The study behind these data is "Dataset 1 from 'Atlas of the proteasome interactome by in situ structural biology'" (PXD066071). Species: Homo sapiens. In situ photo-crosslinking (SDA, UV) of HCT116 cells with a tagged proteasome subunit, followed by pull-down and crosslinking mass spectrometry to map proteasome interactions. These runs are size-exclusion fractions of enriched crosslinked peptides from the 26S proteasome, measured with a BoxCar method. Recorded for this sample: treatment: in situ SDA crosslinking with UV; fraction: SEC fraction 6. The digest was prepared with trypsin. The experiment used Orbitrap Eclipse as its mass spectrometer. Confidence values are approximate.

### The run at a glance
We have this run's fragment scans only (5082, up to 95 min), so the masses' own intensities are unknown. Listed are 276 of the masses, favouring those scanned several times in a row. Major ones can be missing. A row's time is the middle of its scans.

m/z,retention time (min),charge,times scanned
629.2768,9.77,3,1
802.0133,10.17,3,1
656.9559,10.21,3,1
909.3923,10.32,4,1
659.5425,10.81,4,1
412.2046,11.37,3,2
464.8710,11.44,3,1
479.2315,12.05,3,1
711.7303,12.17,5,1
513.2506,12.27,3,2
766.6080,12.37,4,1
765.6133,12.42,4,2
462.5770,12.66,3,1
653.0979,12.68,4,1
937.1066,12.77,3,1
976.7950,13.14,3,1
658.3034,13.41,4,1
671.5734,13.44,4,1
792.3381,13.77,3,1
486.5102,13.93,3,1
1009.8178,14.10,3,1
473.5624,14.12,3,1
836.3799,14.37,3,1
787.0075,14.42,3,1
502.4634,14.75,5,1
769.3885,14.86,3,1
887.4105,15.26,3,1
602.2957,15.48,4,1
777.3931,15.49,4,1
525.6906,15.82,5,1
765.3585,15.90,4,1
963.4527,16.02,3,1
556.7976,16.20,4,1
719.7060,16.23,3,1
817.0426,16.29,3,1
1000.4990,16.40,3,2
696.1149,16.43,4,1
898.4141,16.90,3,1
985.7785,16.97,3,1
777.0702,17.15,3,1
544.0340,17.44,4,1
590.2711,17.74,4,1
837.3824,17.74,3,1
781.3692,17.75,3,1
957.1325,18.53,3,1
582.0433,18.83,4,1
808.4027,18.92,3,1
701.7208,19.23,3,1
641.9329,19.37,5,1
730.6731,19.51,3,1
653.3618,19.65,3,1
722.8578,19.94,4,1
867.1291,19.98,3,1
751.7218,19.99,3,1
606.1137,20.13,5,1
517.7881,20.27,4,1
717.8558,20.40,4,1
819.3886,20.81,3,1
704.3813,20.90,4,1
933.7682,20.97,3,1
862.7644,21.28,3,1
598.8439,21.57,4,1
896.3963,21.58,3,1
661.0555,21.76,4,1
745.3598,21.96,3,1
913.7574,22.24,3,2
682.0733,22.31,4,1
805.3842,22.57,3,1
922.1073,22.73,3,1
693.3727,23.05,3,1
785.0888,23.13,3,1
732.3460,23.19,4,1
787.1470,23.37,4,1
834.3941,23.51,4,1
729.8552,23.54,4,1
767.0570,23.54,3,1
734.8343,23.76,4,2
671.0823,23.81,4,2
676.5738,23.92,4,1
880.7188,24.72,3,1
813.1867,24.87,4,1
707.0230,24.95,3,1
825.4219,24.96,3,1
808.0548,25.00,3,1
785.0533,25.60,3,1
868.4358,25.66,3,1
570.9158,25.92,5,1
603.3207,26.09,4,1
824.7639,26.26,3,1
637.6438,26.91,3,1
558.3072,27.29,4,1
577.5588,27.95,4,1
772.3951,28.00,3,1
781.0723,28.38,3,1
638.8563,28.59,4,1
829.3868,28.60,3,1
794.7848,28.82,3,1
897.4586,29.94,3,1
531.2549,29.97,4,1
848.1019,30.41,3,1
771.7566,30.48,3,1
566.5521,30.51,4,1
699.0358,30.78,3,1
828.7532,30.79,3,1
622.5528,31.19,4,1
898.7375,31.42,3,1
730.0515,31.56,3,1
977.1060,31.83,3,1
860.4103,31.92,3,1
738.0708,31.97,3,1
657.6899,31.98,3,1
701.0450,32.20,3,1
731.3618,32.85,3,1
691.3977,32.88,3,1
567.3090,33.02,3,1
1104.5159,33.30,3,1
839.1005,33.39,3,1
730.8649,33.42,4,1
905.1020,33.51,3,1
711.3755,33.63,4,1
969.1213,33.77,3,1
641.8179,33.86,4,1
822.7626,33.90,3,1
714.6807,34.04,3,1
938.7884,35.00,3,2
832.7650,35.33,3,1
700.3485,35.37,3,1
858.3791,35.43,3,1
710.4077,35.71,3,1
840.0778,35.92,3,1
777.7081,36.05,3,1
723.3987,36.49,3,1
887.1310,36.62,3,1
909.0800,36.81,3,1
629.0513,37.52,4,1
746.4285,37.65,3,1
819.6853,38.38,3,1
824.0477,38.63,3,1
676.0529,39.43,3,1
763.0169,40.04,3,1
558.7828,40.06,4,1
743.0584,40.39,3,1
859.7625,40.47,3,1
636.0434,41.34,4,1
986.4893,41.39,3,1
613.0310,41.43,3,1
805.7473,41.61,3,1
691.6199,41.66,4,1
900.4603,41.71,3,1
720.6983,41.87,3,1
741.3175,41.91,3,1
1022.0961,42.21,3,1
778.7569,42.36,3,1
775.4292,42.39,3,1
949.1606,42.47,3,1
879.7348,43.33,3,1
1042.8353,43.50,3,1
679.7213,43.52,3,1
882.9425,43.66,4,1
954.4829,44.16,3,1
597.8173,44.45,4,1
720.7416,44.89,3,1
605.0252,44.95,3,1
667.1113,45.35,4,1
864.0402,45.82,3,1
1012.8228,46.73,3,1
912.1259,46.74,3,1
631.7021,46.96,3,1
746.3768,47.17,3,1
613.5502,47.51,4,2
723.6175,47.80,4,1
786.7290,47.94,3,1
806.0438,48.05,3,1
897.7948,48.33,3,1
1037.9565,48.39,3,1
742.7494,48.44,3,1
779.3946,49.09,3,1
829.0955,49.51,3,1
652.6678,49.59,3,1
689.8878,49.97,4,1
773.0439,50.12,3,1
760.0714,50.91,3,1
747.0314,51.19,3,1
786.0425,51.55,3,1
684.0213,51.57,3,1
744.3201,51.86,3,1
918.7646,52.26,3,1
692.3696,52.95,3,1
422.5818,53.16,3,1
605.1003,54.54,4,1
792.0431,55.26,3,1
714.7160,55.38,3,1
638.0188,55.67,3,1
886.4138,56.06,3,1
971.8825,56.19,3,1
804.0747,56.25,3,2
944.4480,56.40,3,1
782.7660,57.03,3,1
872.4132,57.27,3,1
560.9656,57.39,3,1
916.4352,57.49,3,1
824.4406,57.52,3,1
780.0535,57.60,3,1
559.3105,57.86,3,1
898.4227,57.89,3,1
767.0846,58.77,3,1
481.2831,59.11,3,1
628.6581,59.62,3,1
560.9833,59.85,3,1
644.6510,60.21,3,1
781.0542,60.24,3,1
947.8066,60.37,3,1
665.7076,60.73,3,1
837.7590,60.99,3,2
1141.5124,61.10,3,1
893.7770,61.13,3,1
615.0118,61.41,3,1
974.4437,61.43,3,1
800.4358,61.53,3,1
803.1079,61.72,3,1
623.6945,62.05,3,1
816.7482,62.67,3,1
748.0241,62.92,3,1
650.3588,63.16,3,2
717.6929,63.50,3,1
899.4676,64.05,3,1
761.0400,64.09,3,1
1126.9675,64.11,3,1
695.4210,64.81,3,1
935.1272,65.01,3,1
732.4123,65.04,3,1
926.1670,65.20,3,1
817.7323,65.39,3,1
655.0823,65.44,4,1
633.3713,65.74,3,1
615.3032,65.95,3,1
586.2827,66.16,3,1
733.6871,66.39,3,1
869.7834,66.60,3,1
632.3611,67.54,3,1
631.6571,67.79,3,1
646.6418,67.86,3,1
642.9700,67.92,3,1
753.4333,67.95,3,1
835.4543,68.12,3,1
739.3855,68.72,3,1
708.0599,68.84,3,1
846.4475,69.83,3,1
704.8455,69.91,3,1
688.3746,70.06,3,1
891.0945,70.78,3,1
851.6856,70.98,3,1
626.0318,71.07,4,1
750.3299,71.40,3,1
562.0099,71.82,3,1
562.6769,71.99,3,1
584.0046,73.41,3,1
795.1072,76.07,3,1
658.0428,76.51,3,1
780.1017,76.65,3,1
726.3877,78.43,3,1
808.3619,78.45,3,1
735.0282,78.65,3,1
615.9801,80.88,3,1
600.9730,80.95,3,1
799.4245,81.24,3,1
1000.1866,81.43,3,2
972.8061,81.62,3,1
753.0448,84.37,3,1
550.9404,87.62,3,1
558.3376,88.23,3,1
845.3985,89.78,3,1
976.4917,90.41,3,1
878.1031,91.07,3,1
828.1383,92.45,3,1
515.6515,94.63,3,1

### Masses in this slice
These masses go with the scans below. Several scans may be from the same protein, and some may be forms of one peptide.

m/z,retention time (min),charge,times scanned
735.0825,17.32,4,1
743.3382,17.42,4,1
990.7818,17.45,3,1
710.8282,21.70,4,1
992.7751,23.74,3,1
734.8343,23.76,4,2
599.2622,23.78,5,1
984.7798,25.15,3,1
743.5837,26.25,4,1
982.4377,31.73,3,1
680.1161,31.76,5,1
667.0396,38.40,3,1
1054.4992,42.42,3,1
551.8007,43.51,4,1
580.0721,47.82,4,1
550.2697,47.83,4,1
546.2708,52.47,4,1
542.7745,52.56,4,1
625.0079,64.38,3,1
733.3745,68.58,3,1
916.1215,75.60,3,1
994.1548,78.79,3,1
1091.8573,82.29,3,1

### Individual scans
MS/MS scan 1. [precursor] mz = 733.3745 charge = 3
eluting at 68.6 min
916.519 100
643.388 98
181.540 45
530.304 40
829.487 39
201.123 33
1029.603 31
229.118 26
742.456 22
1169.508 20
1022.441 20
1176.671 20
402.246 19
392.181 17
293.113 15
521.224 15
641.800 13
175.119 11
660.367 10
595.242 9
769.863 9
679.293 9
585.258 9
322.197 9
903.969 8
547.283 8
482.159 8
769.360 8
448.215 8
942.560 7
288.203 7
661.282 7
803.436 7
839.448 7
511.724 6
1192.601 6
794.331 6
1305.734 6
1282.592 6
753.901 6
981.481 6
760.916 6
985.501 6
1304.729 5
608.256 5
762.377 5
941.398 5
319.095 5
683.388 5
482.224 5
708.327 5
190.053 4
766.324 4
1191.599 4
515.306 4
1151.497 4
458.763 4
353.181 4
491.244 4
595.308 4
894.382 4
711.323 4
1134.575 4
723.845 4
Assignment: DLYESASQQFLSSVIQNLR (prob. 99%)
Protein: 26S proteasome non-ATPase regulatory subunit 1 (PSMD1, Q99460)
Peak annotations: y1 (175.12), a2 (201.12), b2 (229.12), y2 (288.20), internal YE (293.11), y5++ (322.20), b3 (392.18), y3 (402.25), y8++ (458.76), y9++ (515.31), b4 (521.22), y4 (530.30), b5 (608.26), y5 (643.39), b6-H2O (661.28), b6 (679.29), y6 (742.46), b7 (766.32), y7 (829.49), y15++ (839.45), b8 (894.38), y16++ (903.97), y8 (916.52), y17++ (985.50), b9 (1022.44), y9 (1029.60), b10-H2O (1151.50), b10 (1169.51), y10 (1176.67), b11 (1282.59), y11 (1304.73), y11 isotope (1305.73)

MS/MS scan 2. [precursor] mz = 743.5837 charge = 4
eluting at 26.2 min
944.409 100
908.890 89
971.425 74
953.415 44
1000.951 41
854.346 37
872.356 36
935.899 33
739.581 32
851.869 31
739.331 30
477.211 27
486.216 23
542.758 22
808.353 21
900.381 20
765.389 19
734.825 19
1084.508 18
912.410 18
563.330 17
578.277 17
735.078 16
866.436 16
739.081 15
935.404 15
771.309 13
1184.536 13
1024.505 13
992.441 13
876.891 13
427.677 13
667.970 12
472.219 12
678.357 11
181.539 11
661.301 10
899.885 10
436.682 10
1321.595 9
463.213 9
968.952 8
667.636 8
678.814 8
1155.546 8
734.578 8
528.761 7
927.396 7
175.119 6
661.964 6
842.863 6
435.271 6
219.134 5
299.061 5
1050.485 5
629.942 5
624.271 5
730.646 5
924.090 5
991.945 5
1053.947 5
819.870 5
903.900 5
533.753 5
Assignment: N(deam)SVC(cam)HTATVIANSFM(ox)HC(cam)GTTSDQFLR (prob. 90%)
Protein: 26S proteasome non-ATPase regulatory subunit 1 (PSMD1, Q99460)
Peak annotations: y1 (175.12), b8-H2O++ (427.68), y3 (435.27), b8++ (436.68), b9-H2O++ (477.21), b9++ (486.22), b10-H2O++ (533.75), b10++ (542.76), y4 (563.33), b11++ (578.28), y16+++ (629.94), y11++ (661.30), y17+++ (667.64), y17+++ isotope (667.97), y5 (678.36), b13++ (678.81), y12++ (734.83), precursor-H2O++++ (739.08), precursor-NH3++++ (739.33), precursor-NH3++++ isotope (739.58), y6 (765.39), b7 (771.31), y13++ (808.35), y14-CH4SO++ (819.87), y14-H2O++ (842.86), y14++ (851.87), b8-H2O (854.35), y7 (866.44), b8 (872.36), y15-CH4SO++ (876.89), y15-H2O++ (899.89), y15-NH3++ (900.38), y15++ (908.89), y16-CH4SO++ (912.41), y16-H2O++ (935.40), y16-NH3++ (935.90), y16++ (944.41), b9-H2O (953.42), y17-CH4SO++ (968.95), b9 (971.43), y17-H2O++ (991.95), y17-NH3++ (992.44), y17++ (1000.95), y9 (1024.51), y18++ (1050.49), b10 (1084.51), b11 (1155.55), y10 (1184.54), y11 (1321.60)

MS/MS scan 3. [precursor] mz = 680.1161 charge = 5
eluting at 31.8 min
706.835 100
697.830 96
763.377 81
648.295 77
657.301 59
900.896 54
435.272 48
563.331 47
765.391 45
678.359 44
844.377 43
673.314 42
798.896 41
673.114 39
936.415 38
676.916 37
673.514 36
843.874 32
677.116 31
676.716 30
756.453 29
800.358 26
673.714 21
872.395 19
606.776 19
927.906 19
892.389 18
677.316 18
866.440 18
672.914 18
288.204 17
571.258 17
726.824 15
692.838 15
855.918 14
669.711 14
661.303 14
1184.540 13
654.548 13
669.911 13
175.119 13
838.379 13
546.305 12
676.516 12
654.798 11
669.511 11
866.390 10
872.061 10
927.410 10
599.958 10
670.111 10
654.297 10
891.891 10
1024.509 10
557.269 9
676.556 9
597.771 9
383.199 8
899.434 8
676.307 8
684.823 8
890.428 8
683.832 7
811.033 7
Against scan 2, this peptide measures about 425.24 Da heavier. Recurring here: scan 2's y3, y4, y5, y6, y7, y9, y10 and y11++.
Assignment: DAVRN(deam)SVC(cam)HTATVIANSFMHC(cam)GTTSDQFLR (prob. 90%)
Protein: 26S proteasome non-ATPase regulatory subunit 1 (PSMD1, Q99460)
Peak annotations: y1 (175.12), y2 (288.20), y6++ (383.20), y3 (435.27), y4-NH3 (546.31), b5 (557.27), y4 (563.33), b10++ (571.26), b11-H2O++ (597.77), b17+++ (599.96), b11++ (606.78), b12-H2O++ (648.30), b12++ (657.30), y11++ (661.30), precursor-H2O^5 (676.52), precursor-NH3^5 (676.72), precursor-NH3^5 isotope (676.92), precursor-NH3^5 2nd isotope (677.12), precursor-NH3^5 3rd isotope (677.32), y5 (678.36), b13-H2O++ (697.83), b13++ (706.84), y12++ (726.82), b14++ (763.38), y6 (765.39), b15++ (798.90), y13++ (800.36), y14++ (843.87), b23+++ (844.38), b16++ (855.92), y7 (866.44), b17-H2O++ (890.43), y15-H2O++ (891.89), y15-NH3++ (892.39), b17++ (899.43), y15++ (900.90), y16-H2O++ (927.41), y16-NH3++ (927.91), y16++ (936.42), y9 (1024.51), y10 (1184.54)

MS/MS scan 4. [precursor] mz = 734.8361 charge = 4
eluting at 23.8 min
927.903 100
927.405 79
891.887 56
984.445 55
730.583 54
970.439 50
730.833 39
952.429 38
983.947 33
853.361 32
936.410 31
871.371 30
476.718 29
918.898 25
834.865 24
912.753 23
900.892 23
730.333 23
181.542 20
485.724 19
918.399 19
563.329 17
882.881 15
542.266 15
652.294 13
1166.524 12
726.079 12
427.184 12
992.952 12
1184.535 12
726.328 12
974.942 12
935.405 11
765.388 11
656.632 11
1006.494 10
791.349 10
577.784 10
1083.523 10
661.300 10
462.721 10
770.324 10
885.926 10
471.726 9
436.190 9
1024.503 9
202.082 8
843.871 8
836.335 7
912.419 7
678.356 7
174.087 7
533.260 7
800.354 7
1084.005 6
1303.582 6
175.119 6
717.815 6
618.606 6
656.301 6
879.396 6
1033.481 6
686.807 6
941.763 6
Assignment: no reliable match

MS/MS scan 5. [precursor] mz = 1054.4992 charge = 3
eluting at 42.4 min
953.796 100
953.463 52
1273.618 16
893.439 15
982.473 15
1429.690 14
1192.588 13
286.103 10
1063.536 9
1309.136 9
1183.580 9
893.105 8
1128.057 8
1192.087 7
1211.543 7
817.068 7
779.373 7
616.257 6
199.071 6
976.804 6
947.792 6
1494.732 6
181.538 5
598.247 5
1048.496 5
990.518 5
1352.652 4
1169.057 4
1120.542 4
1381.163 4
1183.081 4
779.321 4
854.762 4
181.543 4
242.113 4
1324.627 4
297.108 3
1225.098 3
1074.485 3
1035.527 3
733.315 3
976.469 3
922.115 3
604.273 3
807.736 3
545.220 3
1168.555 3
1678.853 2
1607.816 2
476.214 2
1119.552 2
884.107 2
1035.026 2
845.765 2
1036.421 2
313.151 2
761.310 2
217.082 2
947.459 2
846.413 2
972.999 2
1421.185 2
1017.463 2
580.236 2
Assignment: DTSPGSAYQEGGGLYALGLIHANHGGDIIDY (prob. 99%)
Protein: 26S proteasome non-ATPase regulatory subunit 1 (PSMD1, Q99460)
Peak annotations: b2-H2O (199.07), b2 (217.08), internal SPG (242.11), b3-H2O (286.10), y2 (297.11), internal PGSA (313.15), internal PGSAY (476.21), b6 (545.22), b7-H2O (598.25), internal PGSAYQ (604.27), b7 (616.26), b8-H2O (761.31), b8 (779.32), y28+++ (953.46), y28+++ isotope (953.80), y29+++ (982.47), y20++ (1035.03), y20++ isotope (1035.53), b10 (1036.42), precursor-H2O+++ (1048.50), y21++ (1063.54), y10 (1074.49), y22-NH3++ (1119.55), y22++ (1128.06), y23-H2O++ (1183.08), y23-NH3++ (1183.58), y23++ (1192.09), y23++ isotope (1192.59), y11 (1211.54), y24++ (1273.62), y25++ (1309.14), y12 (1324.63), y26++ (1352.65), y27++ (1381.16), y28-NH3++ (1421.19), y28++ (1429.69), y14 (1494.73), y15 (1607.82), y16 (1678.85)

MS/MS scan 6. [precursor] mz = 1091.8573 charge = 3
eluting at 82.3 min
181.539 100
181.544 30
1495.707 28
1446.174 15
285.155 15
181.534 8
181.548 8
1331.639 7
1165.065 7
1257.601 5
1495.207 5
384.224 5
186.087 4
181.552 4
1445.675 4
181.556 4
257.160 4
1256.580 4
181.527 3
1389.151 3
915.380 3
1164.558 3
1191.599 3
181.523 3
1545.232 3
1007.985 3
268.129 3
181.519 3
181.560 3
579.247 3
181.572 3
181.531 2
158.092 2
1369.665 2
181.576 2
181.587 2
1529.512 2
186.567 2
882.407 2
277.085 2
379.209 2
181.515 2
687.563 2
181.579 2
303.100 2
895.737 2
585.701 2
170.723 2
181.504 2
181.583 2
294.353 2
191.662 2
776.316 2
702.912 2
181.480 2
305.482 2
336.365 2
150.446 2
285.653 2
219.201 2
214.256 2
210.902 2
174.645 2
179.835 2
Assignment: NAVVNDFWAEISESVDKIEVLYEDEGFR (prob. 90%)
Protein: 26S proteasome non-ATPase regulatory subunit 1 (PSMD1, Q99460)
Peak annotations: a2 (158.09), b2 (186.09), a3 (257.16), b3-NH3 (268.13), b3 (285.16), y3 (379.21), b4 (384.22), y7 (915.38), y17++ (1007.99), y20++ (1164.56), y20++ isotope (1165.07), y10 (1256.58), y21++ (1257.60), y11 (1369.67), y24++ (1445.68), y25++ (1495.21)

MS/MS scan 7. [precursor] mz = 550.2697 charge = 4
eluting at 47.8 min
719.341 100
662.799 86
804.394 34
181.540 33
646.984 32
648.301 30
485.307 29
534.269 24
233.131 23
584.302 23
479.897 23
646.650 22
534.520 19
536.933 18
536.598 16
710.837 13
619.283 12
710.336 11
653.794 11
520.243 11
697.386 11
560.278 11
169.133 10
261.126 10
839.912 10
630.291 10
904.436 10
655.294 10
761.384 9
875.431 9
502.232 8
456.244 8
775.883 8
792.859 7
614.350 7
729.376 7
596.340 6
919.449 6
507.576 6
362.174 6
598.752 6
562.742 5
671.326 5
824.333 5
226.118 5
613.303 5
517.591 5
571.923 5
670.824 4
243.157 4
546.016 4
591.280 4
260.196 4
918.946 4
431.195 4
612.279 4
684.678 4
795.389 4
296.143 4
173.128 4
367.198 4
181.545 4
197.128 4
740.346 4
Assignment: M(ox)ITSAAGIISLLDEDEPQLK and a calcium ion in place of two protons (+37.947 Da), position not fixed by the fragments (prob. 90%)
Protein: 26S proteasome non-ATPase regulatory subunit 1 (PSMD1, Q99460)
Peak annotations: b2-CH4SO (197.13), internal PQ (226.12), a2 (233.13), y4++ (243.16), y2 (260.20), b2 (261.13), b3 (362.17), b4-H2O (431.20), b5-CH4SO (456.24), y4 (485.31), b5-H2O (502.23), b5 (520.24), precursor-CH4SO++++ (534.27), precursor-CH4SO++++ isotope (534.52), precursor-NH3++++ (546.02), y9++ (562.74), b7-CH4SO (584.30), b6 (591.28), y5-H2O (596.34), y5 (614.35), y10++ (619.28), b7-H2O (630.29), b7 (648.30), y11-H2O++ (653.79), y11++ (662.80), b8-CH4SO (697.39), y12-H2O++ (710.34), y12-H2O++ isotope (710.84), y12++ (719.34), y6 (729.38), b8 (761.38), y13++ (775.88), y14-H2O++ (795.39), y14++ (804.39), y15++ (839.91), y16++ (875.43), y17++ (918.95), y17++ isotope (919.45)

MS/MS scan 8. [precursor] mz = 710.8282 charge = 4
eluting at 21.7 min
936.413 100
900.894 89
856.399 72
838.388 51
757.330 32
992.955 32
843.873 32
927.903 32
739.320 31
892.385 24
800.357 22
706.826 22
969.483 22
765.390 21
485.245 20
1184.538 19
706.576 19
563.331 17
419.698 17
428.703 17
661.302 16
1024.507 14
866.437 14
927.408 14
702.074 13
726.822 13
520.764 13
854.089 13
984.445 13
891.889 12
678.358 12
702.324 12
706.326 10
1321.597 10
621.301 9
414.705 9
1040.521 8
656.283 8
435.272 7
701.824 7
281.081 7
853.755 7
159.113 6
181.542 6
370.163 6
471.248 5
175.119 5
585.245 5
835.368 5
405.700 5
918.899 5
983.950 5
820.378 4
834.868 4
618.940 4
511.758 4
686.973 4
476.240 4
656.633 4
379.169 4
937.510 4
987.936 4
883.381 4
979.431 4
Compared with scan 3, this peptide measures about 556.26 Da lighter. Recurring here: that scan's y9, y10, y11++, y12++, y13++, y14++, y15++ and y16++. Moved by the same mass, divided by the ion's charge: that scan's b12++ to 379.17 (b7++ here), b13++ to 428.70 (b8++ here), b14++ to 485.25 (b9++ here), b15++ to 520.76 (b10++ here), b17++ to 621.30 (b12++ here).
Assignment: SVC(cam)HTATVIANSFMHC(cam)GTTSDQFLR (prob. 99%)
Protein: 26S proteasome non-ATPase regulatory subunit 1 (PSMD1, Q99460)
Peak annotations: a2 (159.11), y1 (175.12), b7-H2O++ (370.16), b7++ (379.17), b8-H2O++ (419.70), b8++ (428.70), y3 (435.27), b9-H2O++ (476.24), b9++ (485.25), b10-H2O++ (511.76), b10++ (520.76), y4 (563.33), b5 (585.25), b12++ (621.30), b6 (656.28), y11++ (661.30), y5 (678.36), precursor-H2O++++ (706.33), precursor-NH3++++ (706.58), precursor-NH3++++ isotope (706.83), y12++ (726.82), b7-H2O (739.32), b7 (757.33), y6 (765.39), y13++ (800.36), b15-NH3++ (820.38), y14-H2O++ (834.87), y14-H2O++ isotope (835.37), b8-H2O (838.39), y14++ (843.87), b8 (856.40), y7 (866.44), y15-H2O++ (891.89), y15-NH3++ (892.39), y15++ (900.89), y16-H2O++ (927.41), y16-NH3++ (927.90), y16++ (936.41), b9 (969.48), b18-NH3++ (979.43), y17-H2O++ (983.95), y17-NH3++ (984.45), b18++ (987.94), y17++ (992.96), y9 (1024.51), b10 (1040.52), y10 (1184.54), y11 (1321.60)

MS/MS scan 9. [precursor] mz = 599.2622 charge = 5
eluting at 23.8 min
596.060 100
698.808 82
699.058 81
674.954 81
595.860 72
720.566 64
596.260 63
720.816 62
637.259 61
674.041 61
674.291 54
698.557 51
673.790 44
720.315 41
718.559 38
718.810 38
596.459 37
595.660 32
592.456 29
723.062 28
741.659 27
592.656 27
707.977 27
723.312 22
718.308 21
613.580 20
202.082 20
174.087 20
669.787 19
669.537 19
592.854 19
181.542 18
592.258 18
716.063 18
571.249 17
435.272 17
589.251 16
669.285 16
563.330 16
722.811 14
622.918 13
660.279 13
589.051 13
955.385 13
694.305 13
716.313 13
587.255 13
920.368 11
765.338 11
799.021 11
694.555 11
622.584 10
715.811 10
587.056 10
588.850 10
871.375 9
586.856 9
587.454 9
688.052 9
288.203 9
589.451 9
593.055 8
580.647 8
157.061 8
Assignment: NSVC(cam)HTATVIANSFMHC(cam)GTTSDQFLR with a calcium ion in place of two protons (+37.947 Da); the site is not settled (prob. 40%)
Protein: 26S proteasome non-ATPase regulatory subunit 1 (PSMD1, Q99460), if the peptide is right
Peak annotations: a2 (174.09), b2 (202.08), y2 (288.20), y3 (435.27), y4 (563.33), precursor-H2O^5 (595.66), precursor-NH3^5 (595.86), precursor-NH3^5 isotope (596.06), precursor-NH3^5 2nd isotope (596.26), precursor-NH3^5 3rd isotope (596.46), y15+++ (613.58), y16+++ (637.26), y17+++ (674.95), y18+++ (707.98), y19+++ (741.66), y20+++ (765.34), y21+++ (799.02), b8 (871.38), y16++ (955.39)

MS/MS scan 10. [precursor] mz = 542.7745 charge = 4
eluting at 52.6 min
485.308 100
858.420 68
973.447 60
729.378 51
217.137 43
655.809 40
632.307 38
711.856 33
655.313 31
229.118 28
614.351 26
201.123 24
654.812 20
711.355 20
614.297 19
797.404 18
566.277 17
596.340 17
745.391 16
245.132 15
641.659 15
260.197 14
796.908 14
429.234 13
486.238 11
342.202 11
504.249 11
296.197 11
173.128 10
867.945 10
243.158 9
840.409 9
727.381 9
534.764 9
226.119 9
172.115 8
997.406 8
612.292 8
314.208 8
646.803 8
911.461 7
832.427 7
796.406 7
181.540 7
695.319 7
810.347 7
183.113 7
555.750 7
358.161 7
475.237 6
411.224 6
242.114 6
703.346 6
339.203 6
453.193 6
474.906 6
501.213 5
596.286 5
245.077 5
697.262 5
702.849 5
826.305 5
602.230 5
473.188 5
Compared with scan 7, the neutral mass is about 29.98 Da lighter. Recurring here: that scan's y2, y4, y4++, y5 and y6.
Assignment: MITSAAGIISLLDEDEPQLK with an aluminium ion in place of three protons (+23.958 Da); the site is not settled (prob. 90%)
Protein: 26S proteasome non-ATPase regulatory subunit 1 (PSMD1, Q99460)
Peak annotations: internal IS-CO (173.13), internal IS-H2O (183.11), internal IS (201.12), a2 (217.14), internal PQ (226.12), y4++ (243.16), internal ED (245.08), b2 (245.13), y2 (260.20), internal IIS-H2O (296.20), internal IIS (314.21), internal PQL (339.20), internal SLLD(al) (453.19), y4 (485.31), b5-H2O (486.24), b5 (504.25), y9++ (555.75), y5-H2O (596.34), y10++ (612.29), b7-H2O (614.30), y5 (614.35), b7 (632.31), y11-H2O++ (646.80), y11++ (655.81), y12-H2O++ (703.35), b8-H2O (727.38), y6 (729.38), b8 (745.39), y14++ (797.40), y7-H2O (840.41), y7 (858.42), y8 (997.41)

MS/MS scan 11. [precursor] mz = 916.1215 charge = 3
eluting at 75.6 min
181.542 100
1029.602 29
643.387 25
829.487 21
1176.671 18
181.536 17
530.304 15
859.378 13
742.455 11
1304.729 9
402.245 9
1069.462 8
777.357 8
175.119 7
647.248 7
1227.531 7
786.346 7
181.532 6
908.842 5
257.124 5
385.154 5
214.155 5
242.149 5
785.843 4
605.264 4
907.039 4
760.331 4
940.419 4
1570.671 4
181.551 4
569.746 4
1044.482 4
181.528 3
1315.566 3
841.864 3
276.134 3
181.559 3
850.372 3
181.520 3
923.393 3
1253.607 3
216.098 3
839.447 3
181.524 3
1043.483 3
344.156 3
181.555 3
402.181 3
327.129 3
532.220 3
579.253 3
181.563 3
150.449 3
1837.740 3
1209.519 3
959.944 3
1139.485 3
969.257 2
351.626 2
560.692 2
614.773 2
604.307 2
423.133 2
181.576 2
Compared with scan 1, the neutral mass is about 548.24 Da heavier. Recurring here: scan 1's y4, y5, y6, y7, y9, y10, y11 and y15++. Moved by the same mass: scan 1's b2 to 777.36 (b6 here), b3 to 940.42 (b7 here), b4 to 1069.46 (b8 here), b6 to 1227.53 (b10 here), b9 to 1570.67 (b13 here).
Assignment: QIC(cam)FDLYESASQQFLSSVIQNLR (prob. 99%)
Protein: 26S proteasome non-ATPase regulatory subunit 1 (PSMD1, Q99460)
Peak annotations: y1 (175.12), a2 (214.16), internal SQ (216.10), b2 (242.15), internal QQ (257.12), internal QF (276.13), internal SQQ (344.16), b3-NH3 (385.15), b3 (402.18), y3 (402.25), internal C(cam)FD (423.13), y4 (530.30), b4-NH3 (532.22), y5 (643.39), b5-NH3 (647.25), y6 (742.46), b6-NH3 (760.33), b6 (777.36), y7 (829.49), y15++ (839.45), b7-NH3 (923.39), b7 (940.42), y9 (1029.60), b8 (1069.46), y10 (1176.67), b10-H2O (1209.52), b10 (1227.53), y11 (1304.73), b13 (1570.67)

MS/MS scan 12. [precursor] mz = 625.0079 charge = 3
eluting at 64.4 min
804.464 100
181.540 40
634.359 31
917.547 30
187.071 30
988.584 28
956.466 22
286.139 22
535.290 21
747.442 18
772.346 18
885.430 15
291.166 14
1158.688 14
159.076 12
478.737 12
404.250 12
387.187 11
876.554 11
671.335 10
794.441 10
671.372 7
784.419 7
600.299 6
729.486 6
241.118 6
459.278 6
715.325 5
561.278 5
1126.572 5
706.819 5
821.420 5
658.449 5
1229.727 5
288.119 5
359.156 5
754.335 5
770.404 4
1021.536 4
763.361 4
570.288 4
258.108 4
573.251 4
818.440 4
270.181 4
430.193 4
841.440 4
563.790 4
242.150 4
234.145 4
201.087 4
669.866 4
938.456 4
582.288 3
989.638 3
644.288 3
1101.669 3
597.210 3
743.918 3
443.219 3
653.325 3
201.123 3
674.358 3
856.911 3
Assignment: DAVTGEAAGLALGLVMLGSK (prob. 99%)
Protein: 26S proteasome non-ATPase regulatory subunit 1 (PSMD1, Q99460)
Peak annotations: a2 (159.08), b2 (187.07), internal EA (201.09), internal VT (201.12), y2 (234.15), internal AGL (242.15), internal GEA (258.11), internal GLV (270.18), b3 (286.14), internal TGE (288.12), y3 (291.17), internal TGEA (359.16), b4 (387.19), y4 (404.25), y9++ (459.28), y5 (535.29), b6 (573.25), y6 (634.36), b7 (644.29), b8 (715.33), y16++ (743.92), y7 (747.44), b9-H2O (754.34), b9 (772.35), y17++ (794.44), y8 (804.46), b10 (885.43), y9 (917.55), b11-H2O (938.46), b11 (956.47), y10 (988.58), y11 (1101.67), b13 (1126.57), y12 (1158.69), y13 (1229.73)

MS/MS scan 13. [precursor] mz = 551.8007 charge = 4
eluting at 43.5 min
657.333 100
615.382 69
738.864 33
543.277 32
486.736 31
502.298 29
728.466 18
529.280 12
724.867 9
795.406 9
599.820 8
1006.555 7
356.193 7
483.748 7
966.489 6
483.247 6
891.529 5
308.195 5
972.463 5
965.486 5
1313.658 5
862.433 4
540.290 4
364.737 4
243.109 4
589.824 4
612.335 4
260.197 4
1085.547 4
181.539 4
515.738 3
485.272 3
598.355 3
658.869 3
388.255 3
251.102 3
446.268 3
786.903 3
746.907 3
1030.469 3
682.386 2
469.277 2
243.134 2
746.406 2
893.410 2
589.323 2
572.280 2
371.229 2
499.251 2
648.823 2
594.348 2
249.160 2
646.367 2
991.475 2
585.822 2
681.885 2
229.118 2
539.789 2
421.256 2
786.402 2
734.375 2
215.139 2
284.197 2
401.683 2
Assignment: GLIHANHGGDIIDYLLNQLK (prob. 99%)
Protein: 26S proteasome non-ATPase regulatory subunit 1 (PSMD1, Q99460)
Peak annotations: internal DI (229.12), internal NQ (243.11), y2 (260.20), b3 (284.20), y5++ (308.20), internal LNQ (356.19), y6++ (364.74), y3-NH3 (371.23), y3 (388.26), b4 (421.26), y7++ (446.27), internal LLNQ (469.28), y4-NH3 (485.27), b10++ (486.74), y4 (502.30), b11++ (543.28), y5-NH3 (598.36), b12++ (599.82), y5 (615.38), b13-NH3++ (648.82), b13++ (657.33), y6 (728.47), b14++ (738.86), b15-H2O++ (786.40), b15-H2O++ isotope (786.90), b15++ (795.41), y7 (891.53), b10 (972.46), y8 (1006.56), b11 (1085.55), b13 (1313.66)

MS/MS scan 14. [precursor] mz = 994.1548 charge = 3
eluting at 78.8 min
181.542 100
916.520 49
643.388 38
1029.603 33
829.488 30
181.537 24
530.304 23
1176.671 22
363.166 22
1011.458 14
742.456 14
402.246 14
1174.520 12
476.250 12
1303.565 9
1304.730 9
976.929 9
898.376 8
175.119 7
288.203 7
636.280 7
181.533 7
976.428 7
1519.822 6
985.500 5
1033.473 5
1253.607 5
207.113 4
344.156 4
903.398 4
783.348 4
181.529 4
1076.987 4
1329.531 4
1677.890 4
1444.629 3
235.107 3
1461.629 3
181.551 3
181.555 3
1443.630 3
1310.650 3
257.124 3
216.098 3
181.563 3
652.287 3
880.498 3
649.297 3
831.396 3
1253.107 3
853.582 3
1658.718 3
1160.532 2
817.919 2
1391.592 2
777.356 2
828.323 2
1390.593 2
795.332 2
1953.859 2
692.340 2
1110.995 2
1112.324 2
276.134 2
Against scan 11, this peptide measures about 234.10 Da heavier. The peaks in common include that scan's y3, y4, y5, y6, y7, y9, y10 and y11. Moved by the same mass: that scan's b2 to 476.25 (b4 here), b3 to 636.28 (b5 here), b6 to 1011.46 (b8 here), b7 to 1174.52 (b9 here), b8 to 1303.57 (b10 here).
Assignment: AYQIC(cam)FDLYESASQQFLSSVIQNLR (prob. 99%)
Protein: 26S proteasome non-ATPase regulatory subunit 1 (PSMD1, Q99460)
Peak annotations: y1 (175.12), a2 (207.11), internal SQ (216.10), b2 (235.11), internal QQ (257.12), internal QF (276.13), y2 (288.20), internal SQQ (344.16), b3 (363.17), y3 (402.25), b4 (476.25), y4 (530.30), b5 (636.28), y5 (643.39), y6 (742.46), b6 (783.35), y7 (829.49), b7 (898.38), y8 (916.52), y17++ (985.50), b8 (1011.46), y9 (1029.60), b9 (1174.52), y10 (1176.67), y21++ (1253.11), y21++ isotope (1253.61), b10 (1303.57), y11 (1304.73), b11 (1390.59), b11 isotope (1391.59), b12-H2O (1443.63), b12-H2O isotope (1444.63), b12 (1461.63), y13 (1519.82), b14-H2O (1658.72), y15 (1677.89)

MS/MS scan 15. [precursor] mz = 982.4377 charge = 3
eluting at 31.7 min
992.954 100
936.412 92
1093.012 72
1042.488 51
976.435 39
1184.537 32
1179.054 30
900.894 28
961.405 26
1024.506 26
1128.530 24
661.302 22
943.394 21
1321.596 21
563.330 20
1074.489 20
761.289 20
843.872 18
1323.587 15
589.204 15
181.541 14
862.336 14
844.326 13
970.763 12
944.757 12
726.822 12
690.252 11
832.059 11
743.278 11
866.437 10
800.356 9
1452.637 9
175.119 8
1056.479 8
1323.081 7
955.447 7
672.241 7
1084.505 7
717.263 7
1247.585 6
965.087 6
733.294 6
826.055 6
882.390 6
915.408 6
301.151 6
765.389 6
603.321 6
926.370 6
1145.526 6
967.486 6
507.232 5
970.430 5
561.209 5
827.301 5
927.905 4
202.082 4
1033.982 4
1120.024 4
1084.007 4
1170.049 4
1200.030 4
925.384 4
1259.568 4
Relative to scan 8, the neutral mass is about 105.01 Da heavier. The peaks in common include scan 8's y11, y11++, y12++, y13++, y14++, y15++, y16++ and y17++. Moved by the same mass: scan 8's b5 to 690.25 (b6 here), b6 to 761.29 (b7 here), b7 to 862.34 (b8 here), b8 to 961.41 (b9 here), b9 to 1074.49 (b10 here).
Assignment: NSVC(triox)HTATVIANSFMHC(cam)GTTSDQFLR (prob. 90%)
Protein: 26S proteasome non-ATPase regulatory subunit 1 (PSMD1, Q99460)
Peak annotations: y1 (175.12), b2 (202.08), b3 (301.15), a5 (561.21), y4 (563.33), b5 (589.20), y11++ (661.30), b6-H2O (672.24), b6 (690.25), y12++ (726.82), a7 (733.29), b7-H2O (743.28), b7 (761.29), y6 (765.39), y13++ (800.36), y14++ (843.87), b8-H2O (844.33), b8 (862.34), y7 (866.44), y23+++ (882.39), y15++ (900.89), y24+++ (915.41), y16-NH3++ (927.91), y16++ (936.41), b9-H2O (943.39), b9 (961.41), y8 (967.49), precursor-H2O+++ (976.44), y17++ (992.95), y9 (1024.51), y18-NH3++ (1033.98), y18++ (1042.49), b10-H2O (1056.48), b10 (1074.49), y19-H2O++ (1084.01), y19-NH3++ (1084.51), y19++ (1093.01), y20-NH3++ (1120.02), y20++ (1128.53), b11 (1145.53), y21-H2O++ (1170.05), y21++ (1179.05), y10 (1184.54), y22++ (1247.59), b12 (1259.57), y11 (1321.60), y23++ (1323.08), y23++ isotope (1323.59), y12 (1452.64)

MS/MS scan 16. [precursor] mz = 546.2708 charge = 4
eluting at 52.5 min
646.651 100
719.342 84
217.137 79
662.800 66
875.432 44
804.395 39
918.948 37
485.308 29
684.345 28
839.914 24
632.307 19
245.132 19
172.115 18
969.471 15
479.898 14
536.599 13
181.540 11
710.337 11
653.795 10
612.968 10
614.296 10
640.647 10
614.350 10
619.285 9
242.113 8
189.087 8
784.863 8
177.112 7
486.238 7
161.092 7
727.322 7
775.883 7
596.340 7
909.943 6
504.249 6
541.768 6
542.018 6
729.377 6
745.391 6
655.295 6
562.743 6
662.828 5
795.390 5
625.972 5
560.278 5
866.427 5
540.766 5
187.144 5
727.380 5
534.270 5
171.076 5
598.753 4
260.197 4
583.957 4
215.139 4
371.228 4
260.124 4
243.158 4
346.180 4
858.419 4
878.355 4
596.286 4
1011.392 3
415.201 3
Against scan 7, the neutral mass is about 16.00 Da lighter. Recurring here: that scan's y10++, y11++, y12++, y13++, y14++, y15++, y16++ and y17++. Moved by the same mass: that scan's b2 to 245.13, b3 to 346.18, b5 to 504.25, b7 to 632.31, b8 to 745.39.
Assignment: MITSAAGIISLLDEDEPQLK with a calcium ion in place of two protons (+37.947 Da) (unlocalised) (prob. 90%)
Protein: 26S proteasome non-ATPase regulatory subunit 1 (PSMD1, Q99460)
Peak annotations: internal TS-CO (161.09), internal TS-H2O (171.08), internal IT-CO (187.14), internal TS (189.09), internal IT (215.14), a2 (217.14), internal TSA-H2O (242.11), y4++ (243.16), b2 (245.13), internal TSA (260.12), y2 (260.20), b3 (346.18), y3-NH3 (371.23), b4-H2O (415.20), y4 (485.31), b5-H2O (486.24), b5 (504.25), precursor-H2O++++ (541.77), precursor-NH3++++ (542.02), y9++ (562.74), y5-H2O (596.34), b7-H2O (614.30), y5 (614.35), y10++ (619.29), b7 (632.31), y11-H2O++ (653.80), y11++ (662.80), y12-H2O++ (710.34), y12++ (719.34), b8-H2O (727.38), y6 (729.38), b8 (745.39), y13++ (775.88), y14-H2O++ (795.39), y14++ (804.40), y15++ (839.91), y7 (858.42), y16-H2O++ (866.43), y16++ (875.43), y17-H2O++ (909.94), y17++ (918.95), y18++ (969.47), y8 (1011.39)

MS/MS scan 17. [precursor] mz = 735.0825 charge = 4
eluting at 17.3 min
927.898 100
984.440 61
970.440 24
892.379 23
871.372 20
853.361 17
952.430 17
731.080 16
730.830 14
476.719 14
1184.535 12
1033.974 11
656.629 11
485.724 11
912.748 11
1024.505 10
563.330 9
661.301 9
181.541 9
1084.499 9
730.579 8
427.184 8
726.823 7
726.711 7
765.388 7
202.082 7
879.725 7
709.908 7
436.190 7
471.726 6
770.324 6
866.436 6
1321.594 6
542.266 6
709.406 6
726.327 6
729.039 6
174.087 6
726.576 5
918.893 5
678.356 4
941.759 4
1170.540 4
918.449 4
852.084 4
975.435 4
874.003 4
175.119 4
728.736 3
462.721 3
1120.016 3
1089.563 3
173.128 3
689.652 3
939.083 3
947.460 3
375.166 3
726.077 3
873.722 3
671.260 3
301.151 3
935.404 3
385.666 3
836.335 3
Relative to scan 15, the neutral mass is about 7.99 Da lighter. The peaks in common include scan 15's y4, y6, y7, y9, y10, y11, y11++ and y12++. Moved by the same mass, divided by the ion's charge: scan 15's y23+++ to 879.73, y24+++ to 912.75.
Assignment: NSVC(cam)HTATVIAN(-nh3)SFMHC(cam)GTTSDQFLR (prob. 70%)
Protein: 26S proteasome non-ATPase regulatory subunit 1 (PSMD1, Q99460), if the peptide is right
Peak annotations: a2 (174.09), y1 (175.12), b2 (202.08), b3 (301.15), b7++ (385.67), b8-H2O++ (427.18), b8++ (436.19), b9-H2O++ (476.72), b9++ (485.72), b10++ (542.27), y4 (563.33), y17+++ (656.63), y11++ (661.30), y5 (678.36), y18+++ (689.65), y12++ (726.82), precursor-H2O++++ (730.58), precursor-NH3++++ (730.83), precursor-NH3++++ isotope (731.08), y6 (765.39), b7 (770.32), b8-H2O (853.36), y7 (866.44), b8 (871.37), y23+++ (879.73), y15++ (892.38), y24+++ (912.75), y16-H2O++ (918.89), y16++ (927.90), y25+++ (941.76), b9-H2O (952.43), b9 (970.44), y17-H2O++ (975.44), y17++ (984.44), y9 (1024.51), y18++ (1033.97), y19++ (1084.50), y20++ (1120.02), y21++ (1170.54), y10 (1184.54), y11 (1321.59)

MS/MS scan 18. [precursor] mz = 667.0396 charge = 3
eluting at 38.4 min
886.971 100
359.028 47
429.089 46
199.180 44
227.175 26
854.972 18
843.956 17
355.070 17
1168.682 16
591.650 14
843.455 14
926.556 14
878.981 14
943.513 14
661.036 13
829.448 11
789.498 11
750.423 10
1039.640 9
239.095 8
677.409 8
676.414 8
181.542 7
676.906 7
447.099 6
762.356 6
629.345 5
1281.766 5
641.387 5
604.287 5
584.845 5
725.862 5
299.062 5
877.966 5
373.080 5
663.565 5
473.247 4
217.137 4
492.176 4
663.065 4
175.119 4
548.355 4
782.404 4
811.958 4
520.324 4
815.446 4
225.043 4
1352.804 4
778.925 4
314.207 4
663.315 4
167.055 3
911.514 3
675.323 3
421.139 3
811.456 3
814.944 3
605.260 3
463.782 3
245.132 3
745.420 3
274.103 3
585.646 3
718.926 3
Assignment: ILSGEM(ox)AIELHLQFLIR (prob. 99%)
Protein: 26S proteasome non-ATPase regulatory subunit 1 (PSMD1, Q99460)
Peak annotations: y1 (175.12), a2 (199.18), b2 (227.18), internal SGE (274.10), b3 (314.21), internal SGEM(ox) (421.14), y7++ (463.78), y8++ (520.32), y4 (548.36), y9++ (584.85), y15+++ (591.65), y16+++ (629.35), y10++ (641.39), precursor-H2O+++ (661.04), y5 (676.41), y11++ (676.91), y11++ isotope (677.41), y12++ (750.42), y6 (789.50), y14-CH4SO++ (811.46), y14-CH4SO++ isotope (811.96), y13++ (814.94), y13++ isotope (815.45), y14++ (843.46), y14++ isotope (843.96), y15-CH4SO++ (854.97), y15-H2O++ (877.97), y15++ (886.97), y16-CH4SO++ (911.51), y7 (926.56), y16++ (943.51), y8 (1039.64), y9 (1168.68), y10 (1281.77), y11 (1352.80)

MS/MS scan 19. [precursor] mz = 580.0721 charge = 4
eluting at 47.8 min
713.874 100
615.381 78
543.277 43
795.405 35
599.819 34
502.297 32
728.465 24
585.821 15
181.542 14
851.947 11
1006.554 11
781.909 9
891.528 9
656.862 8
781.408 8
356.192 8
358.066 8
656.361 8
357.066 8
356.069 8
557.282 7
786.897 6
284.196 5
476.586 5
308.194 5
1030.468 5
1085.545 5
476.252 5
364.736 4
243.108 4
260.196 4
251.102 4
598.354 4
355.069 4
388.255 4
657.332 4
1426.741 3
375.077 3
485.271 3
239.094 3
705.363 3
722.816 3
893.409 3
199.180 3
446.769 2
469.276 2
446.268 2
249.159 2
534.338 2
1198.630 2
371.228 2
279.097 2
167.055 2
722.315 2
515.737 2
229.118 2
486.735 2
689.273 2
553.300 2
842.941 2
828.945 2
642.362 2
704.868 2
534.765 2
Relative to scan 13, this peptide measures about 113.09 Da heavier. The peaks in common include scan 13's y4, y5, y5++, y6, y6++, y7, y7++ and y8. Moved by the same mass, divided by the ion's charge: scan 13's b4 to 534.34 (b5 here), b10 to 1085.55 (b11 here), b10++ to 543.28 (b11++ here), b11 to 1198.63 (b12 here), b11++ to 599.82 (b12++ here).
Assignment: LGLIHANHGGDIIDYLLNQLK (prob. 99%)
Protein: 26S proteasome non-ATPase regulatory subunit 1 (PSMD1, Q99460)
Peak annotations: internal DI (229.12), internal NQ (243.11), internal DY-CO (251.10), y2 (260.20), internal DY (279.10), b3 (284.20), y5++ (308.19), internal LNQ (356.19), y6++ (364.74), y3-NH3 (371.23), y3 (388.26), y7++ (446.27), y7++ isotope (446.77), internal LLNQ (469.28), b14+++ (476.25), b14+++ isotope (476.59), y4-NH3 (485.27), y4 (502.30), b5 (534.34), b11-NH3++ (534.77), b11++ (543.28), y5-NH3 (598.35), b12++ (599.82), y5 (615.38), b13++ (656.36), b13++ isotope (656.86), b14-H2O++ (704.87), b14-NH3++ (705.36), b14++ (713.87), y6 (728.47), b15-NH3++ (786.90), b15++ (795.41), b16-H2O++ (842.94), b16++ (851.95), y7 (891.53), y8 (1006.55), b11 (1085.55), b12 (1198.63), b14 (1426.74)

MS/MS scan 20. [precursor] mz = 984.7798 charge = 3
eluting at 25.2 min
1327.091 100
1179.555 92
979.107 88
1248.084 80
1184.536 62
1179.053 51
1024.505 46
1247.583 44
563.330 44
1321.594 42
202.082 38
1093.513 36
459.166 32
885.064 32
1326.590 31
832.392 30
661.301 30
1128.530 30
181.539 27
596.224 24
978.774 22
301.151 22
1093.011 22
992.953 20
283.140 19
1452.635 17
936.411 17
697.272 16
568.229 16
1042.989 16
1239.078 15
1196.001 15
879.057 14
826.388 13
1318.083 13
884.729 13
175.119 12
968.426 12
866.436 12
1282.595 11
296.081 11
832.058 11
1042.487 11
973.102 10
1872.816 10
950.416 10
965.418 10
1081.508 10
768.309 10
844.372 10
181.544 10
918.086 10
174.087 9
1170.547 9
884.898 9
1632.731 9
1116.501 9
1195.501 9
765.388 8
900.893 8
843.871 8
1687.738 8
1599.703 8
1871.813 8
Assignment: NSVC(cam)H(ox)T(-h2o)ATVIANSFMHC(cam)GTTSDQFLR (prob. 40%)
Protein: 26S proteasome non-ATPase regulatory subunit 1 (PSMD1, Q99460), if the peptide is right
Peak annotations: a2 (174.09), y1 (175.12), b2 (202.08), b3-H2O (283.14), b3 (301.15), y4 (563.33), b5-H2O (596.22), y11++ (661.30), b6 (697.27), y6 (765.39), b7 (768.31), y14++ (843.87), y14++ isotope (844.37), y7 (866.44), y23+++ (884.73), b16++ (884.90), y23+++ isotope (885.06), y15++ (900.89), y16++ (936.41), b9-H2O (950.42), b9 (968.43), precursor-H2O+++ (978.77), precursor-NH3+++ (979.11), y17++ (992.95), y9 (1024.51), y18++ (1042.49), y18++ isotope (1042.99), b10 (1081.51), y19++ (1093.01), y19++ isotope (1093.51), y20++ (1128.53), y10 (1184.54), b22++ (1195.50), b22++ isotope (1196.00), y23-NH3++ (1318.08), y11 (1321.59), y23++ (1326.59), y12 (1452.64), y13 (1599.70), y16 (1871.81), y16 isotope (1872.82)

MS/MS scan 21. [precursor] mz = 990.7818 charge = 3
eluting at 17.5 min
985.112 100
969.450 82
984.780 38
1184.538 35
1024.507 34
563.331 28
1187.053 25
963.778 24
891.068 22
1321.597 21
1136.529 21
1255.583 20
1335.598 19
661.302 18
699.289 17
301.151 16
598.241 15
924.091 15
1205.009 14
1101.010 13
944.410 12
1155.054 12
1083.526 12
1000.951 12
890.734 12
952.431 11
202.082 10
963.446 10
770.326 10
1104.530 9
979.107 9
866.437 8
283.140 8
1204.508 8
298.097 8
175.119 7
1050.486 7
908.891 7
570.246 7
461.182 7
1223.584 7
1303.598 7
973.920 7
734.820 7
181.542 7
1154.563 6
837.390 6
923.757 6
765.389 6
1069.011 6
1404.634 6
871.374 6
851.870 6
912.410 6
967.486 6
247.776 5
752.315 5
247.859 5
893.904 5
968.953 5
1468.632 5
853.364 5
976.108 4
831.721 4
Compared with scan 2, this peptide measures about 0.98 Da lighter. The peaks in common include scan 2's y11, y11++, y12++, y14++, y15++, y16++, y17++ and y18++. Shifted by that mass: that scan's b7 to 770.33, b8 to 871.37, b10 to 1083.53, b11 to 1154.56.
Assignment: NSVC(cam)HTATVIANSFM(ox)HC(cam)GTTSDQFLR (prob. 99%)
Protein: 26S proteasome non-ATPase regulatory subunit 1 (PSMD1, Q99460)
Peak annotations: y1 (175.12), b2 (202.08), b3-H2O (283.14), internal C(cam)H (298.10), b3 (301.15), b4 (461.18), y4 (563.33), a5 (570.25), b5 (598.24), y11++ (661.30), b6 (699.29), y12++ (734.82), b7-H2O (752.32), y6 (765.39), b7 (770.33), y14++ (851.87), b8-H2O (853.36), y7 (866.44), b8 (871.37), y23+++ (890.73), y23+++ isotope (891.07), b16++ (893.90), y15++ (908.89), y16-CH4SO++ (912.41), y24+++ (923.76), y24+++ isotope (924.09), y16++ (944.41), b9-H2O (952.43), y8 (967.49), y17-CH4SO++ (968.95), precursor-CH4SO+++ (969.45), b17++ (973.92), precursor-H2O+++ (984.78), precursor-NH3+++ (985.11), y17++ (1000.95), y9 (1024.51), y18++ (1050.49), y19-CH4SO++ (1069.01), b10 (1083.53), y19++ (1101.01), y20-CH4SO++ (1104.53), y20++ (1136.53), b11 (1154.56), y21-CH4SO++ (1155.05), y10 (1184.54), y21++ (1187.05), b22++ (1204.51), b22++ isotope (1205.01), y22-CH4SO++ (1223.58), y22++ (1255.58), y23-CH4SO++ (1303.60), y11 (1321.60), y23++ (1335.60), y12-CH4SO (1404.63), y12 (1468.63)

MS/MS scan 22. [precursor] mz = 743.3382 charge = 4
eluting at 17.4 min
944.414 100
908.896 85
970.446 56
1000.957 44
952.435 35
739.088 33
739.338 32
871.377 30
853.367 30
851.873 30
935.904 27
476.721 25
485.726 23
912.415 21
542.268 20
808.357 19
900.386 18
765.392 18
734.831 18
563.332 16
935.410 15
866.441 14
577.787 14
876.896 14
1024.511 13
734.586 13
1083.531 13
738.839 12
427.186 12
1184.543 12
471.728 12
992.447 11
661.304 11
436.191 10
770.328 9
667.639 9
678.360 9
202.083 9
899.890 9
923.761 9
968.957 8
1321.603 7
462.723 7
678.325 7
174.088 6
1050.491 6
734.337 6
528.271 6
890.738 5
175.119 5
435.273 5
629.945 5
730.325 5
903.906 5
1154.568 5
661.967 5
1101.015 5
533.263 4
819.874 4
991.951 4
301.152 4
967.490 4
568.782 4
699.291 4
The same neutral mass as scan 21, in a different charge state and at about the same time. Shared peaks include scan 21's y14++, y15++, y16++, y17++, y18++, y19++, y23+++ and y24+++.
Assignment: NSVC(cam)HTATVIANSFM(ox)HC(cam)GTTSDQFLR (prob. 99%)
Protein: 26S proteasome non-ATPase regulatory subunit 1 (PSMD1, Q99460)
Peak annotations: a2 (174.09), y1 (175.12), b2 (202.08), b3 (301.15), b8-H2O++ (427.19), y3 (435.27), b8++ (436.19), b9-H2O++ (476.72), b9++ (485.73), b10-H2O++ (533.26), b10++ (542.27), y4 (563.33), b11-H2O++ (568.78), b11++ (577.79), y16+++ (629.95), y11++ (661.30), y17+++ (667.64), b13++ (678.33), y5 (678.36), b6 (699.29), precursor-H2O++++ (738.84), precursor-NH3++++ (739.09), precursor-NH3++++ isotope (739.34), y6 (765.39), b7 (770.33), y13++ (808.36), y14-CH4SO++ (819.87), y14++ (851.87), b8-H2O (853.37), y7 (866.44), b8 (871.38), y15-CH4SO++ (876.90), y23+++ (890.74), y15-H2O++ (899.89), y15-NH3++ (900.39), y15++ (908.90), y16-CH4SO++ (912.42), y24+++ (923.76), y16-H2O++ (935.41), y16-NH3++ (935.90), y16++ (944.41), b9-H2O (952.44), y8 (967.49), y17-CH4SO++ (968.96), b9 (970.45), y17-H2O++ (991.95), y17-NH3++ (992.45), y17++ (1000.96), y9 (1024.51), y18++ (1050.49), b10 (1083.53), y19++ (1101.02), b11 (1154.57), y10 (1184.54), y11 (1321.60)

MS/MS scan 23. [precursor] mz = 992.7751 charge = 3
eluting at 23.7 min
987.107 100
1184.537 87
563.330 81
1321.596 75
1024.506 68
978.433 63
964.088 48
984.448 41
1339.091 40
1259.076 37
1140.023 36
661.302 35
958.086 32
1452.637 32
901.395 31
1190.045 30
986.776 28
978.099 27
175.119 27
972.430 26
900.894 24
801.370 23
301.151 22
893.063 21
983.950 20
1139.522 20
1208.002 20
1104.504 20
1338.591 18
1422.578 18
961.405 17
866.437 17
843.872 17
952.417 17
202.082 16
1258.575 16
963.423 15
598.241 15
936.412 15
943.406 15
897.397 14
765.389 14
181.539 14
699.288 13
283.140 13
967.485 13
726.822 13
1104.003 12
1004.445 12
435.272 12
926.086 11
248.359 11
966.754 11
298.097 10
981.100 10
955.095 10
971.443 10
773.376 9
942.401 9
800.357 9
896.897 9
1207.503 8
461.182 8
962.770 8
Assignment: unidentified

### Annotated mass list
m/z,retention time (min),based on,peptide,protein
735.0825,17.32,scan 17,NSVC(cam)HTATVIAN(-nh3)SFMHC(cam)GTTSDQFLR (uncertain),"PSMD1, if the peptide is right"
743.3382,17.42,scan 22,NSVC(cam)HTATVIANSFM(ox)HC(cam)GTTSDQFLR,PSMD1
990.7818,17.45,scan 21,NSVC(cam)HTATVIANSFM(ox)HC(cam)GTTSDQFLR,PSMD1
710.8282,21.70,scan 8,SVC(cam)HTATVIANSFMHC(cam)GTTSDQFLR,PSMD1
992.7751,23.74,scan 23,unlabelled,-
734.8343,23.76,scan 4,unlabelled,-
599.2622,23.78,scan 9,NSVC(cam)HTATVIANSFMHC(cam)GTTSDQFLR + a calcium ion in place of two protons (+37.947 Da) (site open) (only a guess),"PSMD1, if the peptide is right"
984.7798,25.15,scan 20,NSVC(cam)H(ox)T(-h2o)ATVIANSFMHC(cam)GTTSDQFLR (only a guess),"PSMD1, if the peptide is right"
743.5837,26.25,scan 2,N(deam)SVC(cam)HTATVIANSFM(ox)HC(cam)GTTSDQFLR,PSMD1
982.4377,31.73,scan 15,NSVC(triox)HTATVIANSFMHC(cam)GTTSDQFLR,PSMD1
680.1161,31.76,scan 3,DAVRN(deam)SVC(cam)HTATVIANSFMHC(cam)GTTSDQFLR,PSMD1
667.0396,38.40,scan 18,ILSGEM(ox)AIELHLQFLIR,PSMD1
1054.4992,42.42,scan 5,DTSPGSAYQEGGGLYALGLIHANHGGDIIDY,PSMD1
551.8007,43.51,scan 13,GLIHANHGGDIIDYLLNQLK,PSMD1
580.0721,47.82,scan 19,LGLIHANHGGDIIDYLLNQLK,PSMD1
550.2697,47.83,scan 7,"M(ox)ITSAAGIISLLDEDEPQLK plus a calcium ion in place of two protons (+37.947 Da), site not determined",PSMD1
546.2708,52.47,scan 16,MITSAAGIISLLDEDEPQLK + a calcium ion in place of two protons (+37.947 Da) (site open),PSMD1
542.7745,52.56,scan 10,MITSAAGIISLLDEDEPQLK with an aluminium ion in place of three protons (+23.958 Da); the site is not settled,PSMD1
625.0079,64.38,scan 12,DAVTGEAAGLALGLVMLGSK,PSMD1
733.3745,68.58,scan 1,DLYESASQQFLSSVIQNLR,PSMD1
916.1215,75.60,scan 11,QIC(cam)FDLYESASQQFLSSVIQNLR,PSMD1
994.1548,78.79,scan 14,AYQIC(cam)FDLYESASQQFLSSVIQNLR,PSMD1
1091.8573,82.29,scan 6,NAVVNDFWAEISESVDKIEVLYEDEGFR,PSMD1

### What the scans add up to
- Scans 1, 2, 3, 5, 6, 7, 8, 10, 11, 12, 13, 14, 15, 16, 18, 19, 21 and 22: 13 peptides of 26S proteasome non-ATPase regulatory subunit 1 (PSMD1, Q99460). These scans cover residues 1-20, 28-55, 245-269, 328-344, 358-387, 430-466 and 505-524 of its 953 residues. Scans 9, 17 and 20 may belong here too.